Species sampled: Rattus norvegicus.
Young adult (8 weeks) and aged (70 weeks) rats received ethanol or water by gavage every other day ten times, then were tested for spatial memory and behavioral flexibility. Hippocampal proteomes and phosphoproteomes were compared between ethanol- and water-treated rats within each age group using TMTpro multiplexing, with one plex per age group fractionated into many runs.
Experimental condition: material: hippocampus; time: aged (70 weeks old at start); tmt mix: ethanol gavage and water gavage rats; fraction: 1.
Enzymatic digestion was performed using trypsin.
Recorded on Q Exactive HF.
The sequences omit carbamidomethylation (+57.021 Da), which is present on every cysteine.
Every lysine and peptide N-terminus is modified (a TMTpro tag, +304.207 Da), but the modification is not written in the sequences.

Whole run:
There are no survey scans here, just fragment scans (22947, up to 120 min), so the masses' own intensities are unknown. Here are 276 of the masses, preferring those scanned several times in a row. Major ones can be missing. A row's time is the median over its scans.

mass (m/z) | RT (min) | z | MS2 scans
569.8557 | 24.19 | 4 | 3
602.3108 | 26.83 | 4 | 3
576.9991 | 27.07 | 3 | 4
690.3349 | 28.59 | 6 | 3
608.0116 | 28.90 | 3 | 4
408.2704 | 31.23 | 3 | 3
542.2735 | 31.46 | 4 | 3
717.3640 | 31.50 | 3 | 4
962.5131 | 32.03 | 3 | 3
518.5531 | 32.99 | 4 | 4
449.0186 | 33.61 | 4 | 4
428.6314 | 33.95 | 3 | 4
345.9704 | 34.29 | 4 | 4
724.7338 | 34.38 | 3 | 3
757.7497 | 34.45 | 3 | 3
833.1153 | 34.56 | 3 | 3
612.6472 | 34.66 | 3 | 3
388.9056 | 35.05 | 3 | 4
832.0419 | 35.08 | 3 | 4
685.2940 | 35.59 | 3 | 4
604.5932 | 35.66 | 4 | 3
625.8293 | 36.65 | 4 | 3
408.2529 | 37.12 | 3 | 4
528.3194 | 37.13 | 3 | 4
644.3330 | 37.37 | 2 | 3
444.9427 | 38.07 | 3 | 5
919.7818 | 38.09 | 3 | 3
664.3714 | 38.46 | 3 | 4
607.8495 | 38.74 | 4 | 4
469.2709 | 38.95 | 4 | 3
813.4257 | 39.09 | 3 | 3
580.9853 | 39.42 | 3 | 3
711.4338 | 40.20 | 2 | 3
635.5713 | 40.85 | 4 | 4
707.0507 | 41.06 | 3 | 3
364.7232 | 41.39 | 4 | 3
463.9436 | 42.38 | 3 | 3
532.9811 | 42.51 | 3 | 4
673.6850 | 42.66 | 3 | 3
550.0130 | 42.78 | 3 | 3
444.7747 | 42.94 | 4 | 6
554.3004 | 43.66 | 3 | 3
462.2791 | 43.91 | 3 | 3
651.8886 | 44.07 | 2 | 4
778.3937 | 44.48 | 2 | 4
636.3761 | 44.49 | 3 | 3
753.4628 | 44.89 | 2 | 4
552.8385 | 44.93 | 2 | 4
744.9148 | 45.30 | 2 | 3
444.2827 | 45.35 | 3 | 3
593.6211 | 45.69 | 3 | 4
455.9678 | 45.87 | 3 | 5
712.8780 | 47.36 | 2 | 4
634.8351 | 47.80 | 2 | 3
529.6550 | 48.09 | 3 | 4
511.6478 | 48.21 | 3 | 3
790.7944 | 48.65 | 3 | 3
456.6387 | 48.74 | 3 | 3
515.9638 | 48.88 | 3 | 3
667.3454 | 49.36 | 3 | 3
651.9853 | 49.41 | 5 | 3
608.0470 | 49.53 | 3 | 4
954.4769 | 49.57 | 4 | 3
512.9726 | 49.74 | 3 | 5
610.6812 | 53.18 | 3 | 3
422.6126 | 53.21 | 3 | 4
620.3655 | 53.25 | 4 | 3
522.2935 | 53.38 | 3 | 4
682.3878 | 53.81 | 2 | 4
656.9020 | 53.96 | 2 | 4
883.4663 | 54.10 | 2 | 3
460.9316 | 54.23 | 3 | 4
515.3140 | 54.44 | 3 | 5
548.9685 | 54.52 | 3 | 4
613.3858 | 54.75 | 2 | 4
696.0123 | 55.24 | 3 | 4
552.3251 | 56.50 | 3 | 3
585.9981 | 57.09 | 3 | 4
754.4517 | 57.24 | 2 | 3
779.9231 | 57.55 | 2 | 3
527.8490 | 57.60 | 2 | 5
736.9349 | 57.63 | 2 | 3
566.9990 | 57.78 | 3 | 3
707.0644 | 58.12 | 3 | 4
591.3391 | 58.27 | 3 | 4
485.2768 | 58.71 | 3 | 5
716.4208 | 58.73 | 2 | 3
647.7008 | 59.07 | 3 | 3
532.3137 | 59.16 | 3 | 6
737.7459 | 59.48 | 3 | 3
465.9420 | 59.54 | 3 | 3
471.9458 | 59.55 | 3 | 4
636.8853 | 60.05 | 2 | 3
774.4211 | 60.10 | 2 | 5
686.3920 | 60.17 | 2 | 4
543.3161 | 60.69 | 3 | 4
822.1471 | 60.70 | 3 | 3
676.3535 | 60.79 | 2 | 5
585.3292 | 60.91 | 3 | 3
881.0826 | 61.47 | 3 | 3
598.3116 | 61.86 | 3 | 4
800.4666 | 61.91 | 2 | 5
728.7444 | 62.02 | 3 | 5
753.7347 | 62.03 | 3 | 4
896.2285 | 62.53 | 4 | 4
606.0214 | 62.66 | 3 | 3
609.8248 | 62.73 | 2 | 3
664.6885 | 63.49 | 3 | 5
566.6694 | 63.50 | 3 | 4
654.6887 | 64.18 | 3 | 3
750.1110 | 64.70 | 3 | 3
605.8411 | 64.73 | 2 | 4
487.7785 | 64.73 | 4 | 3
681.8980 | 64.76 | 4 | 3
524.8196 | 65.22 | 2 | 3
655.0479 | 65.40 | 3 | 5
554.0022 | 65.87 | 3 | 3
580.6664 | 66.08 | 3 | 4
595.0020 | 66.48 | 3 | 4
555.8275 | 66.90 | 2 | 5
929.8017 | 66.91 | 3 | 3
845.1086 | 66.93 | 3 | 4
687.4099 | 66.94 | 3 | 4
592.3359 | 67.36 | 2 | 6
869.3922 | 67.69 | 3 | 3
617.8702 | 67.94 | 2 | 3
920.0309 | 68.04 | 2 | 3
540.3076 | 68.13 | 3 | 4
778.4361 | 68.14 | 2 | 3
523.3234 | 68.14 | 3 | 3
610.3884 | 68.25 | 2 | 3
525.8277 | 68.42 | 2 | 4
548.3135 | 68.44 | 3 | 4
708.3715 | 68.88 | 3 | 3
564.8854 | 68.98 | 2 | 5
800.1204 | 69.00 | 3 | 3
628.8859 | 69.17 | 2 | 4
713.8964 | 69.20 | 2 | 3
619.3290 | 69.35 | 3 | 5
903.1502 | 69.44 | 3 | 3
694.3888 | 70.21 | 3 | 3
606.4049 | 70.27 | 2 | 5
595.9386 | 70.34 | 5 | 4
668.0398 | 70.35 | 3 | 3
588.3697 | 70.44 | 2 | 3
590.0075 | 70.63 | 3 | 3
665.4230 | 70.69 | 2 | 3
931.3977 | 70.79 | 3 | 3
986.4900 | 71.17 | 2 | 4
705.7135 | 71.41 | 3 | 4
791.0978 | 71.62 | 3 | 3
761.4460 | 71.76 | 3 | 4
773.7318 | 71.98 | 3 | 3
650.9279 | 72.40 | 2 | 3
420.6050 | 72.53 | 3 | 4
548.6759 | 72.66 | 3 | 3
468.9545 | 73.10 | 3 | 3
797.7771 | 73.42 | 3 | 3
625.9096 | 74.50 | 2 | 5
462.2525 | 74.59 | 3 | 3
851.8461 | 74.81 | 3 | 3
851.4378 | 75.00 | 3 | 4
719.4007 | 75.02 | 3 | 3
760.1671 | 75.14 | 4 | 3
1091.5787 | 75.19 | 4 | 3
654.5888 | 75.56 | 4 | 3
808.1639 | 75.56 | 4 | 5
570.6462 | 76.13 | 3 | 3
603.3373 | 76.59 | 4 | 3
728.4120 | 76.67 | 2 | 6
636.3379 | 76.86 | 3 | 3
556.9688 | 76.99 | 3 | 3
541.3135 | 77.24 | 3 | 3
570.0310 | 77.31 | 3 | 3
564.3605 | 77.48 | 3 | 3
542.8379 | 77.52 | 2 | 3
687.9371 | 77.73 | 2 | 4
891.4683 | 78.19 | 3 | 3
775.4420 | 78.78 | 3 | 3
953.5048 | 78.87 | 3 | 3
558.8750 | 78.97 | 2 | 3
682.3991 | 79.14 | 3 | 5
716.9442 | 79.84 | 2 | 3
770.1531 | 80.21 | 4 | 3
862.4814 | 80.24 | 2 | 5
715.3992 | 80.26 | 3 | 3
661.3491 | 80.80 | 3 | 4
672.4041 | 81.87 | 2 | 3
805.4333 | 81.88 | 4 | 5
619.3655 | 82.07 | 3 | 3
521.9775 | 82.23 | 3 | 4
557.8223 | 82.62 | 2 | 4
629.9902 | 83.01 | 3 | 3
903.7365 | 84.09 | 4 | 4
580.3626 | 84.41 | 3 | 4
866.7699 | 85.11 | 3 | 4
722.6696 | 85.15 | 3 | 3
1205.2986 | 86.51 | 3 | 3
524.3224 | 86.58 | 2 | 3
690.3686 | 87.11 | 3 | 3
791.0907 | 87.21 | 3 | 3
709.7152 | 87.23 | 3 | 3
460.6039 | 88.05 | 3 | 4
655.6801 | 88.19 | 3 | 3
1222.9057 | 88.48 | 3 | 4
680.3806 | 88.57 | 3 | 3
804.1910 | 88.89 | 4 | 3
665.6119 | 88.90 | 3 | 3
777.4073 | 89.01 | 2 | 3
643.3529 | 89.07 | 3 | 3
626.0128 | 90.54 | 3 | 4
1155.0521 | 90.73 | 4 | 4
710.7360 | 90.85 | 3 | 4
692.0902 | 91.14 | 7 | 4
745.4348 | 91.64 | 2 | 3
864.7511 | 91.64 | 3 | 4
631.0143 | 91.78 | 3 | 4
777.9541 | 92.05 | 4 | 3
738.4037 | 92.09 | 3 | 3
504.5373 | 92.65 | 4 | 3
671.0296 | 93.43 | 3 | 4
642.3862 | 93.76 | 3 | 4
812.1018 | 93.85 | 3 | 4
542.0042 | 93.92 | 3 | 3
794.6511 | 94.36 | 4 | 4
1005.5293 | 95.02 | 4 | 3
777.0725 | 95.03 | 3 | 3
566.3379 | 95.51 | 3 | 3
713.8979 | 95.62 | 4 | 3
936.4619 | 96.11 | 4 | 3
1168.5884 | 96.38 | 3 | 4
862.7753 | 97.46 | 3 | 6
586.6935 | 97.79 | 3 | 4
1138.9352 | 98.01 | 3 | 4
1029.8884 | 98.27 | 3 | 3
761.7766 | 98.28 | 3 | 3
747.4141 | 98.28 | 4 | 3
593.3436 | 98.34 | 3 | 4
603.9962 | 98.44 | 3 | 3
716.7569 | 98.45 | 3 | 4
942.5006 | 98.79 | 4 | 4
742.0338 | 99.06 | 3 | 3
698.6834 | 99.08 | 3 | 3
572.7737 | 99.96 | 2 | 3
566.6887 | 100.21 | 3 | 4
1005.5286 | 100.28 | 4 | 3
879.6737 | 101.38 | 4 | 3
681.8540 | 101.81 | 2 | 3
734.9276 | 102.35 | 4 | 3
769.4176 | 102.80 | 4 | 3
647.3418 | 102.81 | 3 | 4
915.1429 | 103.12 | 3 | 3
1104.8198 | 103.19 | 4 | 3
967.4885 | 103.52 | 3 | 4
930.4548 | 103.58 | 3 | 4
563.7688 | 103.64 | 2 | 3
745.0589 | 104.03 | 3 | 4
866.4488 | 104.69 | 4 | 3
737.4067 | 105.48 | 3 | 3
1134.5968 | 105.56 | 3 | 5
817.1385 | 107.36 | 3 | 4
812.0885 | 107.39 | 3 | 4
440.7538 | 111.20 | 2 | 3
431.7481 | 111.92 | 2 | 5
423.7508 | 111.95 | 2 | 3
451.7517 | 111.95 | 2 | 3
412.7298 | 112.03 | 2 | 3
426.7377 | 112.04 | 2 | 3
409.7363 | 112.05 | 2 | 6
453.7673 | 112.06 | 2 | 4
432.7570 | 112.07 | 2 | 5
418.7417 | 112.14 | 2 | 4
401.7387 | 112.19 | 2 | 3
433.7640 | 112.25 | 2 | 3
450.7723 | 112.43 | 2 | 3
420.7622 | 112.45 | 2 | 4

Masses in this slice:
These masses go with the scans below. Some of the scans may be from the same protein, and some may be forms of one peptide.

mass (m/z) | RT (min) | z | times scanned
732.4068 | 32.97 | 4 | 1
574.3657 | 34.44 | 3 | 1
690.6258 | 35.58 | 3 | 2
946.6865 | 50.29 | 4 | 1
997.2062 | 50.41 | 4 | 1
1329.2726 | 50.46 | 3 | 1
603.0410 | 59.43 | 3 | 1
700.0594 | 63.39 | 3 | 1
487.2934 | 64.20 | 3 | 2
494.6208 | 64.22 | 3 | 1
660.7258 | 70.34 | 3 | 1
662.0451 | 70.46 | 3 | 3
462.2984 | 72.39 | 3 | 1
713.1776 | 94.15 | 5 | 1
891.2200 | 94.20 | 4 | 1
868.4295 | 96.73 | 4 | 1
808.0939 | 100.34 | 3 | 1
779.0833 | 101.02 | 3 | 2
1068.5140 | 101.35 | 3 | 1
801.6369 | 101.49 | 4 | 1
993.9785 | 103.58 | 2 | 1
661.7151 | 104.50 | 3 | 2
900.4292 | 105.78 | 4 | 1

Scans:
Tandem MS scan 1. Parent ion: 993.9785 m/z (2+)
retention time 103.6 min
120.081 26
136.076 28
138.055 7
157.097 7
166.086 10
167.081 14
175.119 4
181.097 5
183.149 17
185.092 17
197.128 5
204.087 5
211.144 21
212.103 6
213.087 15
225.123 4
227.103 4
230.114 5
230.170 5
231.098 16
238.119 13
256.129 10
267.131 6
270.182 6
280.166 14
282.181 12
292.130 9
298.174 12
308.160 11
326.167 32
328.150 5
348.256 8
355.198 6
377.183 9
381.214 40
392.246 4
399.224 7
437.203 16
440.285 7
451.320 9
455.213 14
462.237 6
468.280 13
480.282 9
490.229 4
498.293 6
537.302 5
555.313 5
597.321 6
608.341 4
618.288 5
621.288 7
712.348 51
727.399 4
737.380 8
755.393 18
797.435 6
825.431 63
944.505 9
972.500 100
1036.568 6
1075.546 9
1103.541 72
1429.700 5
What each peak is: 166.086 = y1 +F; 267.131 = y2 +T; 468.280 = b1 +Y; 597.321 = b2 +E; 712.348 = b3 +D; 825.431 = b4 +I; 972.500 = b5 +F; 1103.541 = b6 +M; 1429.700 = b10; 377.183 = y3-H2O; 440.285 = a1; 797.435 = a4; 944.505 = a5; 1075.546 = a6; 157.097 = PS-CO internal; 167.081 = PS-H2O internal; 185.092 = PS internal; 212.103 = QT-H2O internal; 230.114 = QT internal; 238.119 = PSA-H2O internal; 256.129 = PSA internal; 292.130 = YQ internal; 490.229 = PSAAY internal; 618.288 = PSAAYQ internal; 120.081 = immonium F; 136.076 = immonium Y
Top candidate: YEDIFMPSAAYQTF, 99%
From: DOMON domain-containing protein FRRS1L (Frrs1l, D3ZE85)

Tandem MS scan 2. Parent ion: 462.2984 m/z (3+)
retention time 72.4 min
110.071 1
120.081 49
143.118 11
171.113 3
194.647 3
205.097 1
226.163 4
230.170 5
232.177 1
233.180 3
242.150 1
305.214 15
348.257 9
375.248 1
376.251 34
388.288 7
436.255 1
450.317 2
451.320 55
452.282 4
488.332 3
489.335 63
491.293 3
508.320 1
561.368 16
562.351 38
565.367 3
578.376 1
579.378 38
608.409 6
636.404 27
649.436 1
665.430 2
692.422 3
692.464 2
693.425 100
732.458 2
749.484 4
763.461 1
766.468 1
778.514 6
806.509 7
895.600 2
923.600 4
What each peak is: 451.320 = y1 +K; 226.163 = y1²⁺; 579.378 = y2 +Q; 692.464 = y3 +L; 749.484 = y4 +G; 375.248 = y4²⁺; 376.251 = b1 +A; 489.335 = b2 +L; 636.404 = b3 +F; 693.425 = b4 +G; 806.509 = b5 +L; 561.368 = y2-H2O; 562.351 = y2-NH3; 732.458 = y4-NH3; 348.257 = a1; 608.409 = a3; 665.430 = a4; 778.514 = a5; 143.118 = GL-CO internal; 171.113 = GL internal; 205.097 = FG internal; 242.150 = LQ internal; 120.081 = immonium F; 305.214 = tag ion
Top candidate: ALFGLQK, 99%
From: EGF-like repeat and discoidin I-like domain-containing protein 3 (Edil3, A6I4M7)

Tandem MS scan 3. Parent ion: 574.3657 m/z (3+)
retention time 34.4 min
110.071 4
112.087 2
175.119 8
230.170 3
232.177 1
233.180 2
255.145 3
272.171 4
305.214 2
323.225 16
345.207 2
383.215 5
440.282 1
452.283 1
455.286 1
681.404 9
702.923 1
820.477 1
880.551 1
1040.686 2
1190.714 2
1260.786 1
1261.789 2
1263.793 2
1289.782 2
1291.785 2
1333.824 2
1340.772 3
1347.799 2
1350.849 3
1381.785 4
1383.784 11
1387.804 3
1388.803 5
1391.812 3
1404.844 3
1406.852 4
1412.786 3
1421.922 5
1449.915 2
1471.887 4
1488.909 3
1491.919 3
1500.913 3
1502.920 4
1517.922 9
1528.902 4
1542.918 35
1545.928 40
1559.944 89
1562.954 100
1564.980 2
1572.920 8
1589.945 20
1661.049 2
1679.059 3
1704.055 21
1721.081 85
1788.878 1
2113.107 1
What each peak is: 175.119 = y1 +R; 272.171 = y2 +P; 681.404 = y6; 452.283 = b1 +F; 1040.686 = b3 +KR; 1350.849 = b6 +PVN; 1449.915 = b7 +V; 255.145 = y2-NH3; 820.477 = y7-NH3; 1333.824 = b6-NH3; 1421.922 = a7; 1721.081 = precursor; 112.087 = immonium R-NH3; 305.214 = tag ion
Top candidate: FKRPVNVPR, 90%
From: DOMON domain-containing protein FRRS1L (Frrs1l, D3ZE85)

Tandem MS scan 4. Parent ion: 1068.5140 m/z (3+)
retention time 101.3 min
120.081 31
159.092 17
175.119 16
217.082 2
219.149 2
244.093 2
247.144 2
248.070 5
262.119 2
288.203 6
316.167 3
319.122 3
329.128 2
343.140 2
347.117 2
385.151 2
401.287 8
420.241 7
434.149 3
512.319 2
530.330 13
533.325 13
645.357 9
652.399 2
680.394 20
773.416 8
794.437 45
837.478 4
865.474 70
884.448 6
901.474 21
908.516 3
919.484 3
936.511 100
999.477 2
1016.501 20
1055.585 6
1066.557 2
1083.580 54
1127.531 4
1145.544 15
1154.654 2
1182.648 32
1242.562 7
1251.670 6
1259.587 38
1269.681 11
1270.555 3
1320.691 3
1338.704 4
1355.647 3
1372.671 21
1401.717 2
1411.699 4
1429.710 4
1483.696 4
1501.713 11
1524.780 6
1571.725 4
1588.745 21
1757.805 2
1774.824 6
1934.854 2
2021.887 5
What each peak is: 175.119 = y1 +R; 288.203 = y2 +I; 401.287 = y3 +L; 530.330 = y4 +E; 645.357 = y5 +D; 773.416 = y6 +Q; 901.474 = y7 +Q; 1016.501 = y8 +D; 1145.544 = y9 +E; 1259.587 = y10 +N; 1372.671 = y11 +L; 1501.713 = y12 +E; 1588.745 = y13 +S; 1774.824 = y14 +W; 1934.854 = y15 +C; 2021.887 = y16 +S; 420.241 = b1 +D; 533.325 = b2 +L; 680.394 = b3 +F; 794.437 = b4 +N; 865.474 = b5 +A; 936.511 = b6 +A; 1083.580 = b7 +F; 1182.648 = b8 +V; 1269.681 = b9 +S; 1429.710 = b10 +C; 512.319 = y4-H2O; 884.448 = y7-NH3; 999.477 = y8-NH3; 1127.531 = y9-H2O; 1242.562 = y10-NH3; 1355.647 = y11-NH3; 1483.696 = y12-H2O; 1571.725 = y13-NH3; 1757.805 = y14-NH3; 919.484 = b6-NH3; 1066.557 = b7-NH3; 1251.670 = b9-H2O; 1411.699 = b10-H2O; 652.399 = a3; 837.478 = a5; 908.516 = a6; 1055.585 = a7; 1154.654 = a8; 1401.717 = a10; 217.082 = SE internal; 219.149 = FV-CO internal; 244.093 = NE internal; 247.144 = FV internal; 248.070 = SC internal; 262.119 = FN internal; 319.122 = CW-CO internal; 347.117 = CW internal; 434.149 = SCW internal; 120.081 = immonium F; 159.092 = immonium W
Top candidate: DLFNAAFVSCWSELNEDQQDELIR, 99%
From: Serine/threonine-protein kinase mTOR (Mtor, P42346)

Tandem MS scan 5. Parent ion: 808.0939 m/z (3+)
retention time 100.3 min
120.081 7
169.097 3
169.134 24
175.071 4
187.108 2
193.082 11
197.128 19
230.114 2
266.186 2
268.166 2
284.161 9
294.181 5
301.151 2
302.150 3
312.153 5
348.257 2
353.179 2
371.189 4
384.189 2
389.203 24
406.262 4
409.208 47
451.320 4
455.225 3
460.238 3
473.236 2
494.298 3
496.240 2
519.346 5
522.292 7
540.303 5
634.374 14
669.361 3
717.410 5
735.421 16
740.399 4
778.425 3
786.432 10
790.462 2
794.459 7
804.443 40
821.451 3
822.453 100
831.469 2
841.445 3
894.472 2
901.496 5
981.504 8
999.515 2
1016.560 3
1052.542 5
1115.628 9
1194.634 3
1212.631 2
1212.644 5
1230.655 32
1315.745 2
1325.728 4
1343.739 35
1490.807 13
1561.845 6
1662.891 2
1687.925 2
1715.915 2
What each peak is: 193.082 = y2 +SS; 389.203 = y4 +PV; 460.238 = y5 +A; 406.262 = b1 +T; 519.346 = b2 +I; 634.374 = b3 +D; 735.421 = b4 +T; 822.453 = b5 +S; 1016.560 = b7 +PP; 1115.628 = b8 +V; 1230.655 = b9 +D; 1343.739 = b10 +I; 1490.807 = b11 +F; 1561.845 = b12 +A; 1662.891 = b13 +T; 175.071 = y2-H2O; 371.189 = y4-H2O; 717.410 = b4-H2O; 804.443 = b5-H2O; 901.496 = b6-H2O; 1212.644 = b9-H2O; 1325.728 = b10-H2O; 1715.915 = b14-H2O; 794.459 = a5; 1315.745 = a10; 169.097 = AP internal; 169.134 = PV-CO internal; 187.108 = VS internal; 197.128 = PV internal; 230.114 = ASA internal; 268.166 = APV internal; 284.161 = PVS internal; 294.181 = PPV internal; 301.151 = ASAA internal; 409.208 = PPVD internal; 522.292 = PPVDI internal; 669.361 = PPVDIF internal; 120.081 = immonium F
Top candidate: TIDTSPPVDIFATASAAAPVSS, 99%
From: Clathrin coat assembly protein AP180 (Snap91, Q05140)

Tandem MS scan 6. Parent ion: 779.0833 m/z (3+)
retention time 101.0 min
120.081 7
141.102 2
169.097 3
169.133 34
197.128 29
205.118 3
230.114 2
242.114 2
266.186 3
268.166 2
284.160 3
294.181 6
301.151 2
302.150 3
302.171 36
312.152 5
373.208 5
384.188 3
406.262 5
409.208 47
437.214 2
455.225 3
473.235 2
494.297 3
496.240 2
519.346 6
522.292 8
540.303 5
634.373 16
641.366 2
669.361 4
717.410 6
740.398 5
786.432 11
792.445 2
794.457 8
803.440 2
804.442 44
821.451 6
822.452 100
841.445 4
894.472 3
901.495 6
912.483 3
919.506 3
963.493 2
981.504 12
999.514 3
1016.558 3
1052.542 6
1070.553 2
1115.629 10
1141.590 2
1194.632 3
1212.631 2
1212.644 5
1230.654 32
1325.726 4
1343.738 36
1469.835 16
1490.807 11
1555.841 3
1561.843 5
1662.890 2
Compared with scan 5, the neutral mass is about 87.03 Da lighter. The peaks in common include scan 5's b5, b7, b8, b9, b10, b11, b12 and b13. Shifted by that mass: that scan's y4 to 302.171 (y3 here), y5 to 373.208 (y4 here).
What each peak is: 205.118 = y2 +VS; 302.171 = y3 +P; 373.208 = y4 +A; 406.262 = b1 +T; 519.346 = b2 +I; 634.373 = b3 +D; 822.452 = b5 +TS; 919.506 = b6 +P; 1016.558 = b7 +P; 1115.629 = b8 +V; 1230.654 = b9 +D; 1343.738 = b10 +I; 1490.807 = b11 +F; 1561.843 = b12 +A; 1662.890 = b13 +T; 284.160 = y3-H2O; 717.410 = b4-H2O; 804.442 = b5-H2O; 901.495 = b6-H2O; 1212.644 = b9-H2O; 1325.726 = b10-H2O; 794.457 = a5; 141.102 = AP-CO internal; 169.097 = AP internal; 169.133 = PV-CO internal; 197.128 = PV internal; 230.114 = ASA internal; 268.166 = APV internal; 294.181 = PPV internal; 301.151 = ASAA internal; 409.208 = PPVD internal; 522.292 = PPVDI internal; 669.361 = PPVDIF internal; 120.081 = immonium F
Top candidate: TIDTSPPVDIFATASAAAPVS, 99%
From: Clathrin coat assembly protein AP180 (Snap91, Q05140)

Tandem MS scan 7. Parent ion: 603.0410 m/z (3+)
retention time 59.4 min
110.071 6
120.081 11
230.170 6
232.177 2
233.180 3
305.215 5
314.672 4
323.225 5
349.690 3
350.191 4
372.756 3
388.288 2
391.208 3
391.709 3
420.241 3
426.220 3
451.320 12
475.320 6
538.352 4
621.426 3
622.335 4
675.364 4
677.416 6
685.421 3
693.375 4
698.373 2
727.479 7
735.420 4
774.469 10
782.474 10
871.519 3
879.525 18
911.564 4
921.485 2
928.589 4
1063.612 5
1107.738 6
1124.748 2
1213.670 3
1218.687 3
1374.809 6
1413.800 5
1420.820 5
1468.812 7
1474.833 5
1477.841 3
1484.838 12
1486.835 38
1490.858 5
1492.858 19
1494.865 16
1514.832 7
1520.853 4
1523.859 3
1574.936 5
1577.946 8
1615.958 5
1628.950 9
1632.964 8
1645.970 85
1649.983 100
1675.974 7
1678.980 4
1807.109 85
What each peak is: 451.320 = y1 +K; 538.352 = y2 +S; 685.421 = y3 +F; 782.474 = y4 +P; 879.525 = y5 +P; 1063.612 = y7 +PS; 475.320 = b2 +GL; 372.756 = b4²⁺ +LR; 928.589 = b6 +PS; 727.479 = b4-NH3; 911.564 = b6-NH3; 1807.109 = precursor; 120.081 = immonium F; 305.215 = tag ion
Top candidate: GLLRPSPPFSK, 90%
From: Amine oxidase (Ppox, D3ZVN7)

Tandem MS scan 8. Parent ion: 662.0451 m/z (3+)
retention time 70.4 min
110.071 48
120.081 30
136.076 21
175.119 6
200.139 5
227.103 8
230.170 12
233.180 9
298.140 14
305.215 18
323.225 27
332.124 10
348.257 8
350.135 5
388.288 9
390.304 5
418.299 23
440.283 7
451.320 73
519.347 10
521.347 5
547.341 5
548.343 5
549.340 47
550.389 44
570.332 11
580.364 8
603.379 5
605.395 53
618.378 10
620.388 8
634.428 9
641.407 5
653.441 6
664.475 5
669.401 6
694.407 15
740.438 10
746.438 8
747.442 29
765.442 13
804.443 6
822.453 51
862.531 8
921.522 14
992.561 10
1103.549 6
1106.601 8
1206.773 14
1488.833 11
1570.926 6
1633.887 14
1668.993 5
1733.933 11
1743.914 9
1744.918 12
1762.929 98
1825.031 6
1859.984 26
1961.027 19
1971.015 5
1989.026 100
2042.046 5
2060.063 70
What each peak is: 451.320 = y1 +K; 580.364 = y2 +E; 694.407 = y3 +N; 765.442 = y4 +A; 519.347 = b2 +TL; 620.388 = b3 +T; 822.453 = b5 +SD; 921.522 = b6 +V; 992.561 = b7 +A; 1106.601 = b8 +N; 804.443 = b5-H2O; 305.215 = tag ion
Top candidate: TLTSDVANLANEK, 95%
From: Rho-associated protein kinase 2 (Rock2, Q62868)

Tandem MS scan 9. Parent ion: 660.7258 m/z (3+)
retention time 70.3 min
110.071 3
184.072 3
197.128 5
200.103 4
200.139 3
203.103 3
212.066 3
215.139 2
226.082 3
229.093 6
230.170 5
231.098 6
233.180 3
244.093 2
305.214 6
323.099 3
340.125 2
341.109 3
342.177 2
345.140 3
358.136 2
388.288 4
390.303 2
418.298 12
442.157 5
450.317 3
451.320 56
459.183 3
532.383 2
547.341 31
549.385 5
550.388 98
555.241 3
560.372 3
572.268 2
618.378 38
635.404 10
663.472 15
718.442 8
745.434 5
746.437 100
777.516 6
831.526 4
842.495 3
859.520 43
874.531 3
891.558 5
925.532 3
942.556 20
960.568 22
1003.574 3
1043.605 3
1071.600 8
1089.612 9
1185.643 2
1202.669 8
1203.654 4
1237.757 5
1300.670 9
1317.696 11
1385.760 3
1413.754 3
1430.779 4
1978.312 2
What each peak is: 451.320 = y1 +K; 550.388 = y2 +V; 663.472 = y3 +I; 777.516 = y4 +N; 891.558 = y5 +N; 418.298 = b1 +L; 547.341 = b2 +E; 618.378 = b3 +A; 746.437 = b4 +Q; 859.520 = b5 +L; 960.568 = b6 +T; 1089.612 = b7 +E; 1203.654 = b8 +N; 1317.696 = b9 +N; 1430.779 = b10 +I; 874.531 = y5-NH3; 1003.574 = y6-NH3; 842.495 = b5-NH3; 942.556 = b6-H2O; 1071.600 = b7-H2O; 1185.643 = b8-H2O; 1300.670 = b9-NH3; 1413.754 = b10-NH3; 390.303 = a1; 718.442 = a4; 831.526 = a5; 197.128 = LT-H2O internal; 200.103 = AQ internal; 203.103 = TE-CO internal; 215.139 = LT internal; 226.082 = EN-H2O internal; 229.093 = NN internal; 231.098 = TE internal; 244.093 = EN internal; 340.125 = ENN-H2O internal; 342.177 = NNI internal; 345.140 = TEN internal; 358.136 = ENN internal; 459.183 = TENN internal; 305.214 = tag ion
Top candidate: LEAQLTENNIVK, 99%
From: Prefoldin subunit 6 (Pfdn6, F7EQJ2)

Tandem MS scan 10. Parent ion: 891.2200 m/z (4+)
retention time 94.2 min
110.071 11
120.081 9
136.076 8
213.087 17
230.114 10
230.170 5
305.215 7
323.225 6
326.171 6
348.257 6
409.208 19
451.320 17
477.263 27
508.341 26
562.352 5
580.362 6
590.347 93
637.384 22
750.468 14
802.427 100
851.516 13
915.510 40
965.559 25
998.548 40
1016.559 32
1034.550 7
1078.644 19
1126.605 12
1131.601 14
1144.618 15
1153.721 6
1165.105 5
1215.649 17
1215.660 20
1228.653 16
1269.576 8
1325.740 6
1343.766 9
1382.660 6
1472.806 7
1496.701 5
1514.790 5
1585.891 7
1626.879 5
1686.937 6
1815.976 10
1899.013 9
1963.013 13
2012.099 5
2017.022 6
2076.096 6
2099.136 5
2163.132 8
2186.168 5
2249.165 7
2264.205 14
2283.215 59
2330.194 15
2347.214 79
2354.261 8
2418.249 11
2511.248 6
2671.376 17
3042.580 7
What each peak is: 451.320 = y1 +K; 508.341 = y2 +G; 637.384 = y3 +E; 750.468 = y4 +L; 851.516 = y5 +T; 965.559 = y6 +N; 1078.644 = y7 +L; 1343.766 = y9 +QH; 1472.806 = y10 +E; 1585.891 = y11 +L; 1686.937 = y12 +T; 1815.976 = y13 +E; 1963.013 = y14 +M(ox); 2076.096 = y15 +L; 2163.132 = y16 +S; 2347.214 = y18 +PS; 2418.249 = y19 +A; 477.263 = b2 +GD; 590.347 = b3 +I; 802.427 = b5 +PD; 915.510 = b6 +L; 1016.559 = b7 +T; 1144.618 = b8 +Q; 1215.649 = b9 +A; 1325.740 = y9-H2O; 1899.013 = y14-CH4SO; 2012.099 = y15-CH4SO; 2099.136 = y16-CH4SO; 2186.168 = y17-CH4SO; 2283.215 = y18-CH4SO; 2330.194 = y18-NH3; 1165.105 = y18-H2O²⁺; 2354.261 = y19-CH4SO; 998.548 = b7-H2O; 1126.605 = b8-H2O; 562.352 = a3; 213.087 = PD internal; 230.114 = TQ internal; 326.171 = DIP internal; 110.071 = immonium H; 305.215 = tag ion
Top candidate: GDIPDLTQAPSSLM(ox)ETLEQHLNTLEGK, 99%
From: Clathrin coat assembly protein AP180 (Snap91, Q05140)

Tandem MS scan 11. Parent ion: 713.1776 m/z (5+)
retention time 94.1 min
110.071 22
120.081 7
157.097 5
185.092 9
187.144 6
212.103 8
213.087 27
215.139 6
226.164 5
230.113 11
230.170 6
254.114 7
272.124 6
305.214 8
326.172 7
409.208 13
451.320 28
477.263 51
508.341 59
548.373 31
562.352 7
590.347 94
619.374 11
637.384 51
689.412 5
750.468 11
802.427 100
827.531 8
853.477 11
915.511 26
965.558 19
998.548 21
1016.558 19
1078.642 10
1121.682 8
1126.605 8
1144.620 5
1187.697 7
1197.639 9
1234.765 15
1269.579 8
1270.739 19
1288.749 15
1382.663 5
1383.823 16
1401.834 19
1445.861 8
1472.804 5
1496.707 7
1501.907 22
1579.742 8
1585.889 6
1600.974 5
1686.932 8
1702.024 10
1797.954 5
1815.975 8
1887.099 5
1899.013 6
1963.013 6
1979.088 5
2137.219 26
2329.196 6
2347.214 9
Same neutral mass as scan 10, at another charge and at about the same time. The peaks in common include scan 10's y6, y7, y10, y11, y12, y13, y14 and y18.
What each peak is: 451.320 = y1 +K; 226.164 = y1²⁺; 508.341 = y2 +G; 637.384 = y3 +E; 750.468 = y4 +L; 965.558 = y6 +NT; 1078.642 = y7 +L; 1472.804 = y10 +EQH; 1585.889 = y11 +L; 1686.932 = y12 +T; 1815.975 = y13 +E; 1963.013 = y14 +M(ox); 2347.214 = y18; 477.263 = b2 +GD; 590.347 = b3 +I; 802.427 = b5 +PD; 915.511 = b6 +L; 1016.558 = b7 +T; 1144.620 = b8 +Q; 619.374 = y3-H2O; 1797.954 = y13-H2O; 1899.013 = y14-CH4SO; 998.548 = b7-H2O; 1126.605 = b8-H2O; 1197.639 = b9-H2O; 562.352 = a3; 157.097 = PS-CO internal; 185.092 = PS internal; 187.144 = LT-CO internal; 212.103 = TQ-H2O internal; 213.087 = PD internal; 215.139 = LT internal; 230.113 = TQ internal; 254.114 = PSS-H2O internal; 272.124 = PSS internal; 326.172 = DIP internal; 110.071 = immonium H; 305.214 = tag ion
Top candidate: GDIPDLTQAPSSLM(ox)ETLEQHLNTLEGK, 99%
From: Clathrin coat assembly protein AP180 (Snap91, Q05140)

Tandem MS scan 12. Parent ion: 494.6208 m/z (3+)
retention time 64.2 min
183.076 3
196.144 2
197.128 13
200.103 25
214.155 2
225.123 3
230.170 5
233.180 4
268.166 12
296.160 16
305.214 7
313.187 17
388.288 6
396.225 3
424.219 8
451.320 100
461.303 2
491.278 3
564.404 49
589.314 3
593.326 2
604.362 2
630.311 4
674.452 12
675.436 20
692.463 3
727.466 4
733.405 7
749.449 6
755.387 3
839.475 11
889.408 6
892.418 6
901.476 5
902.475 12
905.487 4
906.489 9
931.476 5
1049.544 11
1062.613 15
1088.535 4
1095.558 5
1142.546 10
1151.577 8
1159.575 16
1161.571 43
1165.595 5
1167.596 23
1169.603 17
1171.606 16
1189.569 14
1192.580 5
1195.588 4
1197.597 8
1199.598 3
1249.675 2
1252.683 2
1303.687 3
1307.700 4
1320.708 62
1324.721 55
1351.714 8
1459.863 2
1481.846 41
What each peak is: 451.320 = y1 +K; 727.466 = y3 +IY; 1062.613 = y6 +ALE(na); 491.278 = b2 +DA; 604.362 = b3 +L; 755.387 = b4 +E(na); 1481.846 = precursor; 305.214 = tag ion
Top candidate: DALEIYK + a sodium ion in place of a proton (+21.982 Da) (site open), 75%; or DALEYIK, carrying a sodium ion in place of a proton (+21.982 Da) at an undetermined site, 10%
These differ by one swap of neighbours.
From: Clathrin coat assembly protein AP180 (Snap91, Q05140), if the peptide is right

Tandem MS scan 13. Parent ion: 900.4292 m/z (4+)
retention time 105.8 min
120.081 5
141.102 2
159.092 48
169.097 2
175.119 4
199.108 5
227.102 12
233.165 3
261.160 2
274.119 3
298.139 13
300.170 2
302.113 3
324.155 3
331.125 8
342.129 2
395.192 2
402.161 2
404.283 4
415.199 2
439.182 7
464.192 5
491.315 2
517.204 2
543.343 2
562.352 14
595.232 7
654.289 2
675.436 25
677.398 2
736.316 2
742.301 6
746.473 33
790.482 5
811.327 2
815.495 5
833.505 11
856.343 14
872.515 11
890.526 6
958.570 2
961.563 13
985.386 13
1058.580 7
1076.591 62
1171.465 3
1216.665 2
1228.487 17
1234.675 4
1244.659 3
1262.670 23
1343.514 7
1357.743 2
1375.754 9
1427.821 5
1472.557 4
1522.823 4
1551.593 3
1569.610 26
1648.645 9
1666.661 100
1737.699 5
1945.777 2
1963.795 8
What each peak is: 175.119 = y1 +R; 464.192 = y3 +CE; 595.232 = y4 +M; 742.301 = y5 +F; 856.343 = y6 +N; 985.386 = y7 +E; 1171.465 = y8 +W; 1228.487 = y9 +G; 1343.514 = y10 +D; 1472.557 = y11 +E; 1569.610 = y12 +P; 1666.661 = y13 +P; 1737.699 = y14 +A; 1963.795 = y16 +PE; 404.283 = b1 +V; 491.315 = b2 +S; 562.352 = b3 +A; 675.436 = b4 +L; 746.473 = b5 +A; 833.505 = b6 +S; 890.526 = b7 +G; 961.563 = b8 +A; 1076.591 = b9 +D; 1262.670 = b10 +W; 1375.754 = b11 +L; 1522.823 = b12 +F; 1551.593 = y12-H2O; 1648.645 = y13-H2O; 1945.777 = y16-H2O; 815.495 = b6-H2O; 872.515 = b7-H2O; 1058.580 = b9-H2O; 1244.659 = b10-H2O; 1357.743 = b11-H2O; 1234.675 = a10; 141.102 = AP-CO internal; 169.097 = AP internal; 199.108 = PE-CO internal; 227.102 = PE internal; 233.165 = LF-CO internal; 261.160 = LF internal; 274.119 = DW-CO internal; 298.139 = PEA internal; 300.170 = WL internal; 302.113 = DW internal; 324.155 = PPE internal; 331.125 = SGAD internal; 342.129 = PED internal; 395.192 = PEAP internal; 415.199 = DWL internal; 439.182 = PPED internal; 120.081 = immonium F; 159.092 = immonium W
Top candidate: VSALASGADWLFIPEAPPEDGWENFMCER, 99%
From: ATP-dependent 6-phosphofructokinase, liver type (Pfkl, P30835)

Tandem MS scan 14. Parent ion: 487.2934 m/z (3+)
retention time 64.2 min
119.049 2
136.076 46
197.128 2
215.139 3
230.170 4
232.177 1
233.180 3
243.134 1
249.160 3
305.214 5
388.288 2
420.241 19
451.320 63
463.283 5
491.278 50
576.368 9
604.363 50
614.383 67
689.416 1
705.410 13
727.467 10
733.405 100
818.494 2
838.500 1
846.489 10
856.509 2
What each peak is: 451.320 = y1 +K; 614.383 = y2 +Y; 727.467 = y3 +I; 856.509 = y4 +E; 420.241 = b1 +D; 491.278 = b2 +A; 604.363 = b3 +L; 733.405 = b4 +E; 846.489 = b5 +I; 838.500 = y4-H2O; 463.283 = a2; 576.368 = a3; 705.410 = a4; 818.494 = a5; 215.139 = LE-CO internal; 243.134 = LE internal; 136.076 = immonium Y; 305.214 = tag ion
Top candidate: DALEIYK, 99%
From: Clathrin coat assembly protein AP180 (Snap91, Q05140)

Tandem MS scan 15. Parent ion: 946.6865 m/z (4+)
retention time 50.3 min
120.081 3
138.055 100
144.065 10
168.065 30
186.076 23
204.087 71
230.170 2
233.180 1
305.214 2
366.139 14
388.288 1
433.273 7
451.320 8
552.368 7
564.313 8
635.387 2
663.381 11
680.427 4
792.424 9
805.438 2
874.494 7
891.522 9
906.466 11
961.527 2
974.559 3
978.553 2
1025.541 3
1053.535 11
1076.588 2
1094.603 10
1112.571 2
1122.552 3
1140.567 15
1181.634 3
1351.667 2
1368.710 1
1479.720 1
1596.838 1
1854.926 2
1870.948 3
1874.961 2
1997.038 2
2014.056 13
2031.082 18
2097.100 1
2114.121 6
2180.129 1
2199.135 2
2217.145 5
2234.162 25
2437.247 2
What each peak is: 451.320 = y1 +K; 552.368 = y2 +T; 680.427 = y3 +Q; 891.522 = y5 +PN; 978.553 = y6 +S; 1368.710 = y9 +ENF; 433.273 = b1 +Q; 564.313 = b2 +M; 663.381 = b3 +V; 792.424 = b4 +E; 906.466 = b5 +N; 1053.535 = b6 +F; 1140.567 = b7 +S; 1351.667 = b9 +PN; 1479.720 = b10 +Q; 874.494 = y5-NH3; 961.527 = y6-NH3; 1122.552 = b7-H2O; 635.387 = a3; 1025.541 = a6; 1112.571 = a7; 138.055 = HexNAc fragment oxonium; 144.065 = HexNAc fragment oxonium; 168.065 = HexNAc-2H2O oxonium; 186.076 = HexNAc-H2O oxonium; 204.087 = HexNAc oxonium; 366.139 = HexHexNAc oxonium; 2031.082 = Y0; 2234.162 = Y1; 2437.247 = Y2; 120.081 = immonium F; 305.214 = tag ion
Top candidate: QMVENFSPNQTK, glycosylated (about 1753 Da of glycan, composition uncertain), 90%
From: Neurofascin (Nfasc, P97685)

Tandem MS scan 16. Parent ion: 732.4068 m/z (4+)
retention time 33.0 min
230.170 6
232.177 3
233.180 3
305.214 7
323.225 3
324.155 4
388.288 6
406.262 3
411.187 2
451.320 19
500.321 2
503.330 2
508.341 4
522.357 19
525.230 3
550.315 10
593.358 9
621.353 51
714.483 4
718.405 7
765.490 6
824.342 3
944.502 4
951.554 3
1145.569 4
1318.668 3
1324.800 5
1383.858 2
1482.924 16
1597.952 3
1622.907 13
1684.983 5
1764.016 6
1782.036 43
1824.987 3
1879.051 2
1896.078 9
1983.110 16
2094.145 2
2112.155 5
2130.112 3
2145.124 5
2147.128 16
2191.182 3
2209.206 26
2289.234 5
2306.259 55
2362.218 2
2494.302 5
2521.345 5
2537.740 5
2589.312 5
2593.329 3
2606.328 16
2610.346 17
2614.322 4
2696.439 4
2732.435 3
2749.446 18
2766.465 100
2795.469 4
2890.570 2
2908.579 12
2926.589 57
What each peak is: 451.320 = y1 +K; 765.490 = y4 +GTR; 951.554 = y6 +GE; 1383.858 = y7 +K; 1482.924 = y8 +V; 1597.952 = y9 +D; 1684.983 = y10 +S; 1782.036 = y11 +P; 1896.078 = y12 +N; 1983.110 = y13 +S; 2112.155 = y14 +E; 2209.206 = y15 +P; 2306.259 = y16 +P; 2521.345 = y19 +SGA; 406.262 = b1 +T; 550.315 = b3 +SG; 621.353 = b4 +A; 718.405 = b5 +P; 944.502 = b7 +PE; 1145.569 = b9 +SN; 1764.016 = y11-H2O; 1879.051 = y12-NH3; 2094.145 = y14-H2O; 2191.182 = y15-H2O; 2289.234 = y16-NH3; 593.358 = a4; 2926.589 = precursor; 324.155 = PPE internal; 411.187 = PPES internal; 525.230 = PPESN internal; 305.214 = tag ion
Top candidate: TSGAPPESNPSDVKGEGTRK, 99%
From: Neurofascin (Nfasc, P97685)

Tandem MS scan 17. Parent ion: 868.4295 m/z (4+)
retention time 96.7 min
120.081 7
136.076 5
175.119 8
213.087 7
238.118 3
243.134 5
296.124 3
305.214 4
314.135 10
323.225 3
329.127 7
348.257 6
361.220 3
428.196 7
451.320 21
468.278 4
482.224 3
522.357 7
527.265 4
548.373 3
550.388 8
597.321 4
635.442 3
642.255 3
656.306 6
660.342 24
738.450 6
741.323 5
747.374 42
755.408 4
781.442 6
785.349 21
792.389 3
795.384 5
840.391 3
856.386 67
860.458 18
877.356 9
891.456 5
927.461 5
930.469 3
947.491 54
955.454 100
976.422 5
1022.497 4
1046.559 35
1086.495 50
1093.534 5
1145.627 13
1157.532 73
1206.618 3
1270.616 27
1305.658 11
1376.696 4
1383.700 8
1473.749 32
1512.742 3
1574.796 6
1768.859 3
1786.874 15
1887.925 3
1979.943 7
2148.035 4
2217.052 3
What each peak is: 175.119 = y1 +R; 361.220 = y3 +SV; 660.342 = y6 +GNQ; 747.374 = y7 +S; 860.458 = y8 +L; 947.491 = y9 +S; 1046.559 = y10 +V; 1145.627 = y11 +V; 1305.658 = y12 +C; 1376.696 = y13 +A; 1473.749 = y14 +P; 1574.796 = y15 +T; 1786.874 = y17 +PD; 1887.925 = y18 +T; 656.306 = b3 +M(ox)GM(ox); 785.349 = b4 +E; 856.386 = b5 +A; 955.454 = b6 +V; 1086.495 = b7 +M; 1157.532 = b8 +A; 1270.616 = b9 +L; 1383.700 = b10 +L; 1512.742 = b11 +E; 930.469 = y9-NH3; 1768.859 = y17-H2O; 792.389 = b5-CH4SO; 891.456 = b6-CH4SO; 1022.497 = b7-CH4SO; 1093.534 = b8-CH4SO; 1206.618 = b9-CH4SO; 1979.943 = b16-H2O; 2148.035 = b18-H2O; 927.461 = a6; 213.087 = PD internal; 243.134 = LE internal; 296.124 = TPD-H2O internal; 314.135 = TPD internal; 329.127 = PAC internal; 428.196 = PACV internal; 482.224 = PDTPA internal; 527.265 = PACVV internal; 642.255 = PDTPAC internal; 305.214 = tag ion
Top candidate: M(ox)GM(ox)EAVMALLEATPDTPACVVSLSGNQSVR, 99%
From: ATP-dependent 6-phosphofructokinase, liver type (Pfkl, P30835)

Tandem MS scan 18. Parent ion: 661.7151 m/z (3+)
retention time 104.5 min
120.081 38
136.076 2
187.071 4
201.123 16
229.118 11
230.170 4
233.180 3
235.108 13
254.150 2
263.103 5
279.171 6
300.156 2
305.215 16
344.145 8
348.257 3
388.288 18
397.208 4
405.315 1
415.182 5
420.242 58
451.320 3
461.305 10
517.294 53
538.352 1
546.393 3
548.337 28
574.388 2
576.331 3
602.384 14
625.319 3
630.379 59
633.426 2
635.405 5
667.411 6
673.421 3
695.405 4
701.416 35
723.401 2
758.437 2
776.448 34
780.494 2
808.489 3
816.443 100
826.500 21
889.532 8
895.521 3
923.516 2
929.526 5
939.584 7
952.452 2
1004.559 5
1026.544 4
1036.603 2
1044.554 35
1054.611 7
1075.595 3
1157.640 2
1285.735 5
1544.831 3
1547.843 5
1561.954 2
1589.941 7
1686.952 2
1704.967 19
What each peak is: 279.171 = y2 +FL; 826.500 = y4 +KD; 939.584 = y5 +I; 1054.611 = y6 +N(deam); 420.242 = b1 +D; 517.294 = b2 +P; 630.379 = b3 +L; 701.416 = b4 +A; 816.443 = b5 +D; 929.526 = b6 +L; 1044.554 = b7 +N(deam); 1157.640 = b8 +I; 1589.941 = b9 +K; 1704.967 = b10 +D; 808.489 = y4-H2O; 1036.603 = y6-H2O; 1026.544 = b7-H2O; 1686.952 = b10-H2O; 602.384 = a3; 673.421 = a4; 1561.954 = a9; 187.071 = AD internal; 201.123 = DL-CO internal; 229.118 = DL internal; 235.108 = DF-CO internal; 263.103 = DF internal; 300.156 = LAD internal; 344.145 = DLN(deam) internal; 397.208 = PLAD internal; 415.182 = ADLN(deam) internal; 546.393 = IK internal; 548.337 = KD internal; 625.319 = PLADLN(deam) internal; 695.405 = KDF internal; 776.448 = N(deam)IKD internal; 120.081 = immonium F; 305.215 = tag ion
Top candidate: DPLADLN(deam)IKDFL, 99%
From: Clathrin coat assembly protein AP180 (Snap91, Q05140)

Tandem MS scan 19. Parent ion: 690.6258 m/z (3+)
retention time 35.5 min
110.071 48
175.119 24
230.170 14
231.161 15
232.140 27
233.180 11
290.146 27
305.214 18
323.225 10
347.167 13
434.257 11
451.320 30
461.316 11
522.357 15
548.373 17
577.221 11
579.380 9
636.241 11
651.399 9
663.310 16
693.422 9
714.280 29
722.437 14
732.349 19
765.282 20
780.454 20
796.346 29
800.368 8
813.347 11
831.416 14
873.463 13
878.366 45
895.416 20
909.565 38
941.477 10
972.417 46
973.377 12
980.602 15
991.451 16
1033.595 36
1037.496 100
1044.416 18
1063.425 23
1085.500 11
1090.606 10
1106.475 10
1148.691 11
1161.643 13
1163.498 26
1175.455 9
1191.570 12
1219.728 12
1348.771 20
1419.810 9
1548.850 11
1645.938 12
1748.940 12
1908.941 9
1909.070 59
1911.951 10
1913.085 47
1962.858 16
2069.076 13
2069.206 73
What each peak is: 175.119 = y1 +R; 232.140 = y2 +G; 347.167 = y3 +N(deam); 577.221 = y5 +DD; 714.280 = y6 +H; 813.347 = y7 +V; 973.377 = y8 +C; 1044.416 = y9 +A; 1175.455 = y10 +M; 796.346 = b5; 895.416 = b6 +V; 663.310 = b4-H2O; 732.349 = b5-CH4SO; 831.416 = b6-CH4SO; 110.071 = immonium H; 305.214 = tag ion
Top candidate: M(ox)GGDDVMACVHDDN(deam)GR, 99%
From: DOMON domain-containing protein FRRS1L (Frrs1l, D3ZE85)

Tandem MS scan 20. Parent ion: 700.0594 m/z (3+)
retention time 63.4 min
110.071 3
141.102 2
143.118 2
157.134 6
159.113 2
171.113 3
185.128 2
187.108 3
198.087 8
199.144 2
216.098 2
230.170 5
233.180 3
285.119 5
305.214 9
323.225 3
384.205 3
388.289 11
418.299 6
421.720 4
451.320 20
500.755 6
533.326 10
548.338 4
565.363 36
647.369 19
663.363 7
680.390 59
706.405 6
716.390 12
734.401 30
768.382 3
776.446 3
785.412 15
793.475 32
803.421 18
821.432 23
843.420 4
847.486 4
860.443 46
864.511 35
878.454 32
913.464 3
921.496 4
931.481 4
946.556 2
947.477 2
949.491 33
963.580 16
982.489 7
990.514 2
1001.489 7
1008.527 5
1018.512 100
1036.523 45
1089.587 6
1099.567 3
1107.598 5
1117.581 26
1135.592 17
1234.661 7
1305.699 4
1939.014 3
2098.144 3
What each peak is: 451.320 = y1 +K; 565.363 = y2 +N; 680.390 = y3 +D; 793.475 = y4 +I; 864.511 = y5 +A; 963.580 = y6 +V; 418.299 = b1 +L; 533.326 = b2 +D; 647.369 = b3 +N; 734.401 = b4 +S; 821.432 = b5 +S; 878.454 = b6 +G; 949.491 = b7 +A; 1036.523 = b8 +S; 1135.592 = b9 +V; 1234.661 = b10 +V; 1305.699 = b11 +A; 548.338 = y2-NH3; 663.363 = y3-NH3; 776.446 = y4-NH3; 847.486 = y5-NH3; 946.556 = y6-NH3; 716.390 = b4-H2O; 803.421 = b5-H2O; 860.443 = b6-H2O; 931.481 = b7-H2O; 1018.512 = b8-H2O; 1117.581 = b9-H2O; 706.405 = a4; 921.496 = a7; 1008.527 = a8; 1107.598 = a9; 143.118 = VA-CO internal; 157.134 = AI-CO internal; 159.113 = SV-CO internal; 171.113 = VA internal; 185.128 = AI internal; 187.108 = SV internal; 198.087 = SGA-H2O internal; 199.144 = VV internal; 216.098 = SGA internal; 305.214 = tag ion
Top candidate: LDNSSGASVVAIDNK, 99%
From: Isoform 2 of TSC22 domain family protein 1 (Tsc22d1, P62501-2) (or a close relative)

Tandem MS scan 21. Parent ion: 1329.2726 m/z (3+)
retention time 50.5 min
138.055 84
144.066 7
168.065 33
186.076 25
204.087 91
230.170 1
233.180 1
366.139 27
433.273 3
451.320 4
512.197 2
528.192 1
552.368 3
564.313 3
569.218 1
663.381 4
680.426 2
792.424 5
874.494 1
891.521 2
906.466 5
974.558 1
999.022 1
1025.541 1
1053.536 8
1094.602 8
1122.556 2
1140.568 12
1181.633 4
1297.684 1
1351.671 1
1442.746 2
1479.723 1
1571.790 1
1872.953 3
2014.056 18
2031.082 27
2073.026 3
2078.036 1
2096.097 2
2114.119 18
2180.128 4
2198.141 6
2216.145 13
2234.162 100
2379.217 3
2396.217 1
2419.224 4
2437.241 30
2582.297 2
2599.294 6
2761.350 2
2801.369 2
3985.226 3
What each peak is: 451.320 = y1 +K; 552.368 = y2 +T; 680.426 = y3 +Q; 891.521 = y5 +PN; 433.273 = b1 +Q; 564.313 = b2 +M; 663.381 = b3 +V; 792.424 = b4 +E; 906.466 = b5 +N; 1053.536 = b6 +F; 1140.568 = b7 +S; 1351.671 = b9 +PN; 1479.723 = b10 +Q; 874.494 = y5-NH3; 1122.556 = b7-H2O; 1025.541 = a6; 138.055 = HexNAc fragment oxonium; 144.066 = HexNAc fragment oxonium; 168.065 = HexNAc-2H2O oxonium; 186.076 = HexNAc-H2O oxonium; 204.087 = HexNAc oxonium; 366.139 = HexHexNAc oxonium; 528.192 = Hex2HexNAc oxonium; 2031.082 = Y0; 2234.162 = Y1; 2437.241 = Y2; 2599.294 = Y3; 2761.350 = Y4
Top candidate: QMVENFSPNQTK carrying about 1955 Da of N-glycan of unsettled composition, 90%
From: Neurofascin (Nfasc, P97685)

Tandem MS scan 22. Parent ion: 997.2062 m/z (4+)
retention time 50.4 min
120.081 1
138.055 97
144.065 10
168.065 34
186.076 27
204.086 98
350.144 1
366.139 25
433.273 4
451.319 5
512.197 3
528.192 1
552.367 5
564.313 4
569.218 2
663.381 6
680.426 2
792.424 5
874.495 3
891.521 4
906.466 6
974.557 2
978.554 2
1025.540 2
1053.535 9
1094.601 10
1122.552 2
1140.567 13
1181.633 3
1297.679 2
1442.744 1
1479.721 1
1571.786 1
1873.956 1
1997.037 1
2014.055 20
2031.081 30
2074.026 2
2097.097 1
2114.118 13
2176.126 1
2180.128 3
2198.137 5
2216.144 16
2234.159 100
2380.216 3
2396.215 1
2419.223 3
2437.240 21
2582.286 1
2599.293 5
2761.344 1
What each peak is: 451.319 = y1 +K; 552.367 = y2 +T; 680.426 = y3 +Q; 891.521 = y5 +PN; 978.554 = y6 +S; 433.273 = b1 +Q; 564.313 = b2 +M; 663.381 = b3 +V; 792.424 = b4 +E; 906.466 = b5 +N; 1053.535 = b6 +F; 1140.567 = b7 +S; 1479.721 = b10 +PNQ; 874.495 = y5-NH3; 1122.552 = b7-H2O; 1025.540 = a6; 138.055 = HexNAc fragment oxonium; 144.065 = HexNAc fragment oxonium; 168.065 = HexNAc-2H2O oxonium; 186.076 = HexNAc-H2O oxonium; 204.086 = HexNAc oxonium; 366.139 = HexHexNAc oxonium; 528.192 = Hex2HexNAc oxonium; 2031.081 = Y0; 2234.159 = Y1; 2437.240 = Y2; 2599.293 = Y3; 2761.344 = Y4; 120.081 = immonium F
Top candidate: QMVENFSPNQTK with an N-glycan of about 1955 Da, composition not settled, 90%
From: Neurofascin (Nfasc, P97685)

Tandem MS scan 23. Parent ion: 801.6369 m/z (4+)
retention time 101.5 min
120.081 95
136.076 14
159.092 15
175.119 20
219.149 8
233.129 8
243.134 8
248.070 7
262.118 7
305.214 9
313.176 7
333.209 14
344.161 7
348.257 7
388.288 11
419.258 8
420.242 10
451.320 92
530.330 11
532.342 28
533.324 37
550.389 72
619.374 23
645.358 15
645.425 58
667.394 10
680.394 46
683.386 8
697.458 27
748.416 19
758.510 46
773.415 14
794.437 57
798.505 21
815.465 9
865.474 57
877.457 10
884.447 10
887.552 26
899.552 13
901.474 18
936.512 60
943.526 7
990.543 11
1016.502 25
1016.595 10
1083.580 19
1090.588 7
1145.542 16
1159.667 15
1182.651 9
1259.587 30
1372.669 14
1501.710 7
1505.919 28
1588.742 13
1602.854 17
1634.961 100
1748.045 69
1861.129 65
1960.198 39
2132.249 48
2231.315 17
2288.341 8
Same neutral mass as scan 4, in a different charge state and at about the same time. The peaks in common include scan 4's y6, y7, y8, y9, y10, y11, y12 and y13.
What each peak is: 175.119 = y1 +R; 530.330 = y4 +ELI; 645.358 = y5 +D; 773.415 = y6 +Q; 901.474 = y7 +Q; 1016.502 = y8 +D; 1145.542 = y9 +E; 1259.587 = y10 +N; 1372.669 = y11 +L; 1501.710 = y12 +E; 1588.742 = y13 +S; 420.242 = b1 +D; 533.324 = b2 +L; 680.394 = b3 +F; 794.437 = b4 +N; 865.474 = b5 +A; 936.512 = b6 +A; 1083.580 = b7 +F; 1182.651 = b8 +V; 884.447 = y7-NH3; 120.081 = immonium F; 159.092 = immonium W; 305.214 = tag ion
Top candidate: DLFNAAFVSCWSELNEDQQDELIR, 99%
From: Serine/threonine-protein kinase mTOR (Mtor, P42346)

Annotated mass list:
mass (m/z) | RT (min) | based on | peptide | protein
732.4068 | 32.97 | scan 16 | TSGAPPESNPSDVKGEGTRK | Nfasc
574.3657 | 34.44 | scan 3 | FKRPVNVPR | Frrs1l
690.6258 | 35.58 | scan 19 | M(ox)GGDDVMACVHDDN(deam)GR | Frrs1l
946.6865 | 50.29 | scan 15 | QMVENFSPNQTK carrying about 1753 Da of N-glycan of unsettled composition | Nfasc
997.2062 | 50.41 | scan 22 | QMVENFSPNQTK with an N-glycan of about 1955 Da, composition not settled | Nfasc
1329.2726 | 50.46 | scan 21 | QMVENFSPNQTK plus an N-glycan near 1955 Da; its composition is open | Nfasc
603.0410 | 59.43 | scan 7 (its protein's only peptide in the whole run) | GLLRPSPPFSK | Ppox (rests on one peptide)
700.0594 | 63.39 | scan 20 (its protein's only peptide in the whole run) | LDNSSGASVVAIDNK | Tsc22d1 (or a close relative) (rests on one peptide)
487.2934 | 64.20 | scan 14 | DALEIYK | Snap91
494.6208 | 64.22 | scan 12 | DALEIYK plus a sodium ion in place of a proton (+21.982 Da), site not determined (uncertain) | Snap91, if the peptide is right
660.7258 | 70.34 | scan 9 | LEAQLTENNIVK | Pfdn6
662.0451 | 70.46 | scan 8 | TLTSDVANLANEK | Rock2
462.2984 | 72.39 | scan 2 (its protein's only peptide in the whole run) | ALFGLQK | Edil3 (rests on one peptide)
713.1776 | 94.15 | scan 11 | GDIPDLTQAPSSLM(ox)ETLEQHLNTLEGK | Snap91
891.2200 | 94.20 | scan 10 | GDIPDLTQAPSSLM(ox)ETLEQHLNTLEGK | Snap91
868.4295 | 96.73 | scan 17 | M(ox)GM(ox)EAVMALLEATPDTPACVVSLSGNQSVR | Pfkl
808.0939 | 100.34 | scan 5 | TIDTSPPVDIFATASAAAPVSS | Snap91
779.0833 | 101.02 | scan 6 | TIDTSPPVDIFATASAAAPVS | Snap91
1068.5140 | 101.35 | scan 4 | DLFNAAFVSCWSELNEDQQDELIR | Mtor
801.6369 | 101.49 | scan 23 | DLFNAAFVSCWSELNEDQQDELIR | Mtor
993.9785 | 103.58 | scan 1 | YEDIFMPSAAYQTF | Frrs1l
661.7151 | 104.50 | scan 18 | DPLADLN(deam)IKDFL | Snap91
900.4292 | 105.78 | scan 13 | VSALASGADWLFIPEAPPEDGWENFMCER | Pfkl

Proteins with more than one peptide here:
- Scans 1, 3 and 19: 3 peptides of DOMON domain-containing protein FRRS1L (Frrs1l, D3ZE85). These scans cover residues 154-169, 206-214 and 259-272 of its 293 residues.
- Scans 5, 6, 10, 11, 14 and 18: 5 peptides of Clathrin coat assembly protein AP180 (Snap91, Q05140). These scans cover residues 232-238, 262-288, 321-342 and 904-915 of its 915 residues. Scan 12 may belong here too.
- Scans 13 and 17: 2 peptides of ATP-dependent 6-phosphofructokinase, liver type (Pfkl, P30835). These scans cover residues 218-246 and 316-345 of its 780 residues.
- Scans 15, 16, 21 and 22: 2 peptides of Neurofascin (Nfasc, P97685). These scans cover residues 722-741 and 873-884 of its 1240 residues.